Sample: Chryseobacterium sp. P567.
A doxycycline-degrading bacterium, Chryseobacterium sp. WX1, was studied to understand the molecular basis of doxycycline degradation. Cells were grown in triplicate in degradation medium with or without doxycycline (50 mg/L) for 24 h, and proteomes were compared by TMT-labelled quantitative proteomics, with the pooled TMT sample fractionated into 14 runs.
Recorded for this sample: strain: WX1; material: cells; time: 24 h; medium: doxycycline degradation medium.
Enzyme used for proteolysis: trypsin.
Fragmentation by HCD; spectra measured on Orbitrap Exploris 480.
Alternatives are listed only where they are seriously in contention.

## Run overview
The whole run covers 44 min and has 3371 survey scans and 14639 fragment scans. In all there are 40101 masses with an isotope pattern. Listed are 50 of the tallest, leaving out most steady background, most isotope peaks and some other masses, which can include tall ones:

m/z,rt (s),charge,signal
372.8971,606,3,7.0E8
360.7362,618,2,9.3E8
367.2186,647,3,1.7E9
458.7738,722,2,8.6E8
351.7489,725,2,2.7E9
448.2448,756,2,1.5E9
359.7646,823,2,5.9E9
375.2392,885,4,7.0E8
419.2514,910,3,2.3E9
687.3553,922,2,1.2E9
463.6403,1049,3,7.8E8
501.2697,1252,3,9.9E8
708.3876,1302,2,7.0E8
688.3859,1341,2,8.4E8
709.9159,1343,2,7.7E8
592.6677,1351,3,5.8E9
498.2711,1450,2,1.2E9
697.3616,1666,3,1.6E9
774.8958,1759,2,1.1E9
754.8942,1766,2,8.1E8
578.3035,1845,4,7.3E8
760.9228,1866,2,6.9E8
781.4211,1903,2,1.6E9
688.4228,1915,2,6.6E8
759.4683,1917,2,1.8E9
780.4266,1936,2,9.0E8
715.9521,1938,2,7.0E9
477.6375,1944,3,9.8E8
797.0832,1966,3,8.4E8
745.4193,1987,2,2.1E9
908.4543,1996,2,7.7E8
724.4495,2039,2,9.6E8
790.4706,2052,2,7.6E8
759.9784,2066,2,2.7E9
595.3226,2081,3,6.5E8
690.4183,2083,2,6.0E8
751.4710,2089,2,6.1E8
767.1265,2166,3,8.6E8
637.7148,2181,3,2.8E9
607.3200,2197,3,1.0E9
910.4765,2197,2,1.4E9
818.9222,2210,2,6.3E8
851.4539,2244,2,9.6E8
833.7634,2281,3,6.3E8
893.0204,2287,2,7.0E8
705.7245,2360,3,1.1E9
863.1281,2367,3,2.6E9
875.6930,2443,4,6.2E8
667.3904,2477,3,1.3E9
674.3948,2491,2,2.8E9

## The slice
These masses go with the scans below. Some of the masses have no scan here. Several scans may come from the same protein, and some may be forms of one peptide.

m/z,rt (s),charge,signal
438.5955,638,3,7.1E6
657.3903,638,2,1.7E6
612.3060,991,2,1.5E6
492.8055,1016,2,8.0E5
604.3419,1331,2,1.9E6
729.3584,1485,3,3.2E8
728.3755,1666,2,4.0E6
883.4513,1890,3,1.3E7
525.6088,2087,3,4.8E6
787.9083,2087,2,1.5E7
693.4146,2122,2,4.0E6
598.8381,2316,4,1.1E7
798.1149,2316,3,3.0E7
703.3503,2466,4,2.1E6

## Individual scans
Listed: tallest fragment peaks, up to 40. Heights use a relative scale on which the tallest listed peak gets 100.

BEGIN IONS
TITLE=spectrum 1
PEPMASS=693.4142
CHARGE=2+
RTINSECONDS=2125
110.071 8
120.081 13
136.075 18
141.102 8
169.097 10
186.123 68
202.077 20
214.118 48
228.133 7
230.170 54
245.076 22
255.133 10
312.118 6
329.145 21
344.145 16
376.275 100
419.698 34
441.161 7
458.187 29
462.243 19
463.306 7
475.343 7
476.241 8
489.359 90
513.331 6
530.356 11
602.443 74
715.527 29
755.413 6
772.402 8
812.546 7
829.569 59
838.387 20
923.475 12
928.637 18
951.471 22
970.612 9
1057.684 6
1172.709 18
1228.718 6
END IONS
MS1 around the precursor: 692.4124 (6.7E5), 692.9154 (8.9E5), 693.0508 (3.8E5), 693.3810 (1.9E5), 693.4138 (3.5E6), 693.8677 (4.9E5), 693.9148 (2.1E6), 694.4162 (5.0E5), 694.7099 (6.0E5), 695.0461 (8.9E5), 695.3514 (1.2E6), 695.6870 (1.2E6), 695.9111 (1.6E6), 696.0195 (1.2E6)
Top candidate: NVDEVNLLLK(+229.16)
Confidence: 0.99
Assignments: 186.123 = a2; 214.118 = b2; 228.133 = int. NL; 230.170 = tag ion; 245.076 = int. DE; 312.118 = b3-NH3; 329.145 = b3; 344.145 = int. VDE; 376.275 = y1; 441.161 = b4-NH3; 458.187 = b4; 489.359 = y2; 602.443 = y3; 715.527 = y4; 812.546 = y5-NH3; 829.569 = y5; 928.637 = y6; 1057.684 = y7; 1172.709 = y8

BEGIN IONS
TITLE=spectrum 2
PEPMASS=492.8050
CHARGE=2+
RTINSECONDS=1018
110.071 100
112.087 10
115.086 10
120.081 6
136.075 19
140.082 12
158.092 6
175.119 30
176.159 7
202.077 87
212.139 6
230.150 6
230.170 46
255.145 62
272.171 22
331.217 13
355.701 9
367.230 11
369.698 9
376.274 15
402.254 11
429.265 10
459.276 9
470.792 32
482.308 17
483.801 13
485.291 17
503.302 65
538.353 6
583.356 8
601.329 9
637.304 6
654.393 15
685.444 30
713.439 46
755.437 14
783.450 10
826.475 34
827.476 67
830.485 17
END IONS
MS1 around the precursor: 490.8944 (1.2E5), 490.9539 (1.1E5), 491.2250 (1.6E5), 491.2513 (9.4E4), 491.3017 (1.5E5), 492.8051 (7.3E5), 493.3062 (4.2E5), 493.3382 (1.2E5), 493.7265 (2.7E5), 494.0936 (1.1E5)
Top candidate: (+229.16)-TATPIPR
Confidence: 0.98
Assignments: 112.087 = imm R-NH3; 158.092 = y1-NH3; 175.119 = y1; 230.170 = tag ion; 255.145 = y2-NH3; 272.171 = y2; 331.217 = b1; 402.254 = b2; 482.308 = y4; 483.801 = prec-H2O(2+); 485.291 = b3-H2O; 503.302 = b3; 583.356 = y5; 654.393 = y6; 685.444 = a5; 713.439 = b5

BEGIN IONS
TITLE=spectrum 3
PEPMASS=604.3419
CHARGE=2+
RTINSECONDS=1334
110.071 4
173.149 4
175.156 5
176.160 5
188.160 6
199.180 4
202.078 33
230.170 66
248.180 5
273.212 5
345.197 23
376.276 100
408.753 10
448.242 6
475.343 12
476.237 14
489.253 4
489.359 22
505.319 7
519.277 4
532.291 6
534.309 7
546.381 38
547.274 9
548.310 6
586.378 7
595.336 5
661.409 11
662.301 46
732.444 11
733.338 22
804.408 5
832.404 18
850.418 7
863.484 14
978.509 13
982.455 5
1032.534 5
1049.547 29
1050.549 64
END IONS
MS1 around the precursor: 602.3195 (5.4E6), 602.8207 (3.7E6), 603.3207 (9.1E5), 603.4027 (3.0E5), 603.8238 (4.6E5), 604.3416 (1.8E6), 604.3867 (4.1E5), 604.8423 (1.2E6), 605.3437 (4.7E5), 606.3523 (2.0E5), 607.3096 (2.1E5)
Top candidate: (+229.16)-DMADAVK(+229.16)
Confidence: 0.99
Assignments: 230.170 = tag ion; 345.197 = b1; 376.276 = y1; 448.242 = a2; 475.343 = y2; 476.237 = b2; 519.277 = a3; 546.381 = y3; 547.274 = b3; 595.336 = prec-H2O(2+); 661.409 = y4; 662.301 = b4; 732.444 = y5; 733.338 = b5; 804.408 = a6; 832.404 = b6; 863.484 = y6

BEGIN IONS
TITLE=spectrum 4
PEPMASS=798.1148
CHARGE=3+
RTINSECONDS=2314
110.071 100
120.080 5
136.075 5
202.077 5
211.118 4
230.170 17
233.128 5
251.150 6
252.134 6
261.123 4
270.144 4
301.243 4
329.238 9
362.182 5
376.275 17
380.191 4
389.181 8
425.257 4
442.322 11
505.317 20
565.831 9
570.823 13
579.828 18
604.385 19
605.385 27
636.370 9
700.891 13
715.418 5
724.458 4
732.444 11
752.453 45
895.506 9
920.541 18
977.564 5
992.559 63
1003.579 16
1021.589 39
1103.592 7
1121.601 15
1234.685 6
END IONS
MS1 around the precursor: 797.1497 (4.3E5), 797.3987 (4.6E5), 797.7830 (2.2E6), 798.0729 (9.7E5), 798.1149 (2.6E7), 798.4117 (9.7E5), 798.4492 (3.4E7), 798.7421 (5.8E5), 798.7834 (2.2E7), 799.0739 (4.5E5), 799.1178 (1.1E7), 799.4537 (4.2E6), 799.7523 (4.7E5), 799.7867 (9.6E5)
Top candidate: (+229.16)-VLYFPATHLEPYQVEK(+229.16)
Confidence: 0.99
Assignments: 110.071 = imm H; 120.080 = imm F; 136.075 = imm Y; 230.170 = tag ion; 233.128 = int. PY-CO; 251.150 = int. HL; 252.134 = int. PAT-H2O; 261.123 = int. PY; 270.144 = int. PAT; 301.243 = a1; 329.238 = b1; 362.182 = int. HLE-H2O; 376.275 = y1; 380.191 = int. HLE; 389.181 = int. PYQ; 442.322 = b2; 505.317 = y2; 570.823 = b8-H2O(2+); 579.828 = b8(2+); 604.385 = y3; 605.385 = b3; 636.370 = b9(2+); 700.891 = b10(2+); 715.418 = y4-NH3; 724.458 = a4; 732.444 = y4; 752.453 = b4; 895.506 = y5; 920.541 = b6; 992.559 = y6; 1003.579 = b7-H2O; 1021.589 = b7; 1103.592 = y7-H2O; 1121.601 = y7; 1234.685 = y8

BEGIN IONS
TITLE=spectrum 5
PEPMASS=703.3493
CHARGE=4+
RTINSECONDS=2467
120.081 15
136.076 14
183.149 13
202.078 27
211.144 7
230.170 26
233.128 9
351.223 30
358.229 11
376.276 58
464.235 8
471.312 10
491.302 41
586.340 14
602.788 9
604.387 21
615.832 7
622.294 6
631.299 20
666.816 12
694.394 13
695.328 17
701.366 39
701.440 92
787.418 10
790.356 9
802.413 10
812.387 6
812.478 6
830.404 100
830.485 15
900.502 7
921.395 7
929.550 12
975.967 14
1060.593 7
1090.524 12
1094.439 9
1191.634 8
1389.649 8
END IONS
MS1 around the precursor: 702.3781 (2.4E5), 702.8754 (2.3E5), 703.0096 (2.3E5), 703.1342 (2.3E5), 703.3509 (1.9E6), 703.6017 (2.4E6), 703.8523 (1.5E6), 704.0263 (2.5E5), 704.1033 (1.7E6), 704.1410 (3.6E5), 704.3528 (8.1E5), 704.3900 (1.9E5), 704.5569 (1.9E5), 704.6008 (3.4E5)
Top candidate: (+229.16)-QIDDEPYGGGAGMVMMVEPLDK(+229.16)
Confidence: 0.99
Assignments: 136.076 = imm Y; 183.149 = int. PL-CO; 211.144 = int. PL; 230.170 = tag ion; 351.223 = y4(2+); 358.229 = b1; 376.276 = y1; 471.312 = b2; 491.302 = y2; 586.340 = b3; 604.387 = y3; 701.366 = b4; 701.440 = y4; 802.413 = a5; 812.478 = y5-H2O; 830.404 = b5; 830.485 = y5; 929.550 = y6; 1060.593 = y7; 1090.524 = b7; 1191.634 = y8; 1389.649 = b12

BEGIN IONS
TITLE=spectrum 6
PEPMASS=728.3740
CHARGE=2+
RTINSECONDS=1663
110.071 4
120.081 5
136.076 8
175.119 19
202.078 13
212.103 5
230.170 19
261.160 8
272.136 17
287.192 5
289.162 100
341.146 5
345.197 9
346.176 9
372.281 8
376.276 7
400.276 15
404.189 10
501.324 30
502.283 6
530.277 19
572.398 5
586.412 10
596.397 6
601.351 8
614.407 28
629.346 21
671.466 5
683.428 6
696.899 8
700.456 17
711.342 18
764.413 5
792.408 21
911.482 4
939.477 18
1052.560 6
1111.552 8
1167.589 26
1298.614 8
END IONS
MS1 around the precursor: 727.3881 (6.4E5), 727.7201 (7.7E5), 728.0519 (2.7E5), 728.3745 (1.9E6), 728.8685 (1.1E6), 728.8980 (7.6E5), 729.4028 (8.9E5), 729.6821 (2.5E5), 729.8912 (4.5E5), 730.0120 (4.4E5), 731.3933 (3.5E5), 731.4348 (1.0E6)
Top candidate: (+229.16)-DGQVYFIN(+0.98)NR
Confidence: 0.99
Assignments: 120.081 = imm F; 136.076 = imm Y; 175.119 = y1; 230.170 = tag ion; 261.160 = int. FI; 272.136 = y2-NH3; 289.162 = y2; 345.197 = b1; 404.189 = y3; 502.283 = a3; 530.277 = b3; 601.351 = a4; 629.346 = b4; 764.413 = a5; 792.408 = b5; 911.482 = a6; 939.477 = b6; 1052.560 = b7; 1111.552 = y9; 1167.589 = b8

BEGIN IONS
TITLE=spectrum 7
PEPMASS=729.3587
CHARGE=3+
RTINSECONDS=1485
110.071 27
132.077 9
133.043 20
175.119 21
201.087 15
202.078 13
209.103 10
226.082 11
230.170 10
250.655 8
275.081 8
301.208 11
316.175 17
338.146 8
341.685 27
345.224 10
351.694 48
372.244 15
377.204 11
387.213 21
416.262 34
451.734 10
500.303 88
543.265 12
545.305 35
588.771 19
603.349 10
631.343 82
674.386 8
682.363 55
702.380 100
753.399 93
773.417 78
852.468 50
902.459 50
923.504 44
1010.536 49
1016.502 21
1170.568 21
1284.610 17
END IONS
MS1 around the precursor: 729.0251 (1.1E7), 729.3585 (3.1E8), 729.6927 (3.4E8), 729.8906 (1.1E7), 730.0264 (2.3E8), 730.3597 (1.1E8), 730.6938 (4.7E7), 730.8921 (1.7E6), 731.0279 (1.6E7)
Top candidate: (+229.16)-AAQMAAENC(+57.02)SAVAHEAGLR
Confidence: 0.99
Assignments: 110.071 = imm H; 133.043 = imm C(cam); 175.119 = y1; 201.087 = int. AE; 209.103 = int. AH; 230.170 = tag ion; 275.081 = int. NC(+57.02); 301.208 = b1; 338.146 = int. AHE; 341.685 = y6(2+); 345.224 = y3; 372.244 = b2; 377.204 = y7(2+); 416.262 = y4; 500.303 = b3; 545.305 = y5; 603.349 = a4; 631.343 = b4; 674.386 = a5; 682.363 = y6; 702.380 = b5; 753.399 = y7; 773.417 = b6; 852.468 = y8; 902.459 = b7; 923.504 = y9; 1010.536 = y10; 1016.502 = b8; 1170.568 = y11; 1284.610 = y12

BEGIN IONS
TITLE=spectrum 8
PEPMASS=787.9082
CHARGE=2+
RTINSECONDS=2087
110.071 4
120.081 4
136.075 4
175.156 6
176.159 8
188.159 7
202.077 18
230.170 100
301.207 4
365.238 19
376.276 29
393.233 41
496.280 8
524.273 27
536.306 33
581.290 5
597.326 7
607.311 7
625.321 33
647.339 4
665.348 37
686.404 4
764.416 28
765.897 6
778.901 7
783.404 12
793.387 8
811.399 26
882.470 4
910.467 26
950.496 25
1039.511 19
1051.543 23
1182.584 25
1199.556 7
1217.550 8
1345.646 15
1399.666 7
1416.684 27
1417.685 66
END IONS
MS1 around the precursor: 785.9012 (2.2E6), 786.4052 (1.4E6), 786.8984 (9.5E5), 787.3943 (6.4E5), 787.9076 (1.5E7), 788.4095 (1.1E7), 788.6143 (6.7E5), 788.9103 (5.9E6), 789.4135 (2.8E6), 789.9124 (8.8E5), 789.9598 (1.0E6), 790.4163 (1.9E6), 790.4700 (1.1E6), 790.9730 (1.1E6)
Top candidate: (+229.16)-YMTWVEC(+57.02)K(+229.16)
Confidence: 0.99
Assignments: 136.075 = imm Y; 230.170 = tag ion; 365.238 = a1; 376.276 = y1; 393.233 = b1; 496.280 = a2; 524.273 = b2; 536.306 = y2; 597.326 = a3; 607.311 = b3-H2O; 625.321 = b3; 647.339 = y3-H2O; 665.348 = y3; 764.416 = y4; 778.901 = prec-H2O(2+); 783.404 = a4; 793.387 = b4-H2O; 811.399 = b4; 882.470 = a5; 910.467 = b5; 950.496 = y5; 1039.511 = b6; 1051.543 = y6; 1182.584 = y7

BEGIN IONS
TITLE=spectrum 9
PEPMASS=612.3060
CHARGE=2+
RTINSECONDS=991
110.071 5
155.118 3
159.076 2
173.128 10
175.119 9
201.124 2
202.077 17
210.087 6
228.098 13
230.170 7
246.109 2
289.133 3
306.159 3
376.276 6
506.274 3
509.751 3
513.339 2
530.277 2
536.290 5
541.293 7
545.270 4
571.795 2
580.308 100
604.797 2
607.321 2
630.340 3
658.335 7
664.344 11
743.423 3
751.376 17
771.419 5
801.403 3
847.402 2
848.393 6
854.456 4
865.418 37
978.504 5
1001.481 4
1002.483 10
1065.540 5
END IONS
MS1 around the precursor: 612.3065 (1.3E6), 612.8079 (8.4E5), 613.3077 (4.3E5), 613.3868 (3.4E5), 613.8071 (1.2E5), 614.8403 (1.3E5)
Top candidate: (+229.16)-EGNQLM(+15.99)MR
Confidence: 0.98
Assignments: 175.119 = y1; 230.170 = tag ion; 289.133 = y2-NH3; 306.159 = y2; 530.277 = b3; 580.308 = prec-CH4SO(2+); 630.340 = a4; 658.335 = b4; 743.423 = a5; 771.419 = b5; 801.403 = y7-CH4SO; 854.456 = b6-CH4SO

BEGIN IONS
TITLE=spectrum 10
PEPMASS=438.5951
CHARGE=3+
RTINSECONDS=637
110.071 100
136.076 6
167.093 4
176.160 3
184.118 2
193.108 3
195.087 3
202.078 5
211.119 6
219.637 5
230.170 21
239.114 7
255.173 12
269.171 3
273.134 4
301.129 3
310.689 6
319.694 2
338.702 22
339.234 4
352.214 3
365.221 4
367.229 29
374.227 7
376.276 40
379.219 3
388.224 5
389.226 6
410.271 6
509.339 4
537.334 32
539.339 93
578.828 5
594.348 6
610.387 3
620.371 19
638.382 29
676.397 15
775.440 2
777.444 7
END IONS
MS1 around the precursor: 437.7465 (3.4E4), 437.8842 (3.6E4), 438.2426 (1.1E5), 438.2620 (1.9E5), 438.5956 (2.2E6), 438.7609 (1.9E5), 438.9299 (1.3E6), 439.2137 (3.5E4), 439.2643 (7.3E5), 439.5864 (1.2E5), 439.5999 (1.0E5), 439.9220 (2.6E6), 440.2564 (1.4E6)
Top candidate: (+229.16)-HAVTHYK(+229.16)
Confidence: 0.99
Assignments: 110.071 = imm H; 136.076 = imm Y; 184.118 = b1(2+); 211.119 = int. TH-CO; 219.637 = b2(2+); 230.170 = tag ion; 239.114 = int. TH; 269.171 = b3(2+); 273.134 = int. HY-CO; 301.129 = int. HY; 310.689 = b4-H2O(2+); 319.694 = b4(2+); 338.702 = y3(2+); 339.234 = a1; 367.229 = b1; 376.276 = y1; 379.219 = b5-H2O(2+); 388.224 = b5(2+); 389.226 = y4(2+); 410.271 = a2; 509.339 = a3; 537.334 = b3; 539.339 = y2; 610.387 = a4; 620.371 = b4-H2O; 638.382 = b4; 676.397 = y3; 775.440 = b5; 777.444 = y4

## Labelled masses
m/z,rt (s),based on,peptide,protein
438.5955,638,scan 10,(+229.16)-HAVTHYK(+229.16),Pseudouridine synthase (A0A411DTX6)
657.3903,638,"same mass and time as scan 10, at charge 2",(+229.16)-HAVTHYK(+229.16),Pseudouridine synthase (A0A411DTX6)
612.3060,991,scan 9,(+229.16)-EGNQLM(+15.99)MR,mfd
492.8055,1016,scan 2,(+229.16)-TATPIPR,mfd
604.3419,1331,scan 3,(+229.16)-DMADAVK(+229.16),Pseudouridine synthase (A0A411DTX6)
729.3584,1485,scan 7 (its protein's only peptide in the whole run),(+229.16)-AAQMAAENC(+57.02)SAVAHEAGLR,rpsK (rests on one peptide)
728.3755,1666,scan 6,(+229.16)-DGQVYFIN(+0.98)NR,mfd
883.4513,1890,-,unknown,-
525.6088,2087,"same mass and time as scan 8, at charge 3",(+229.16)-YMTWVEC(+57.02)K(+229.16),Pseudouridine synthase (A0A411DTX6)
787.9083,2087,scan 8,(+229.16)-YMTWVEC(+57.02)K(+229.16),Pseudouridine synthase (A0A411DTX6)
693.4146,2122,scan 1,NVDEVNLLLK(+229.16),mfd
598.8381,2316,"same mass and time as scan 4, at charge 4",(+229.16)-VLYFPATHLEPYQVEK(+229.16),mfd
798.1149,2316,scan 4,(+229.16)-VLYFPATHLEPYQVEK(+229.16),mfd
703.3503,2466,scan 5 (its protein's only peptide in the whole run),(+229.16)-QIDDEPYGGGAGMVMMVEPLDK(+229.16),trmD (rests on one peptide)

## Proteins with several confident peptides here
- Scans 1, 2, 4, 6 and 9: 5 peptides of Transcription-repair-coupling factor (mfd, A0A411DR78, Chryseobacterium indologenes). These scans cover residues 84-99, 713-719, 767-776, 1094-1101 and 1107-1116 of its 1122 residues.
- Scans 3, 8 and 10: 3 peptides of Pseudouridine synthase (EU348_14015, A0A411DTX6, Chryseobacterium indologenes). These scans cover residues 224-230, 237-244 and 325-331 of its 339 residues.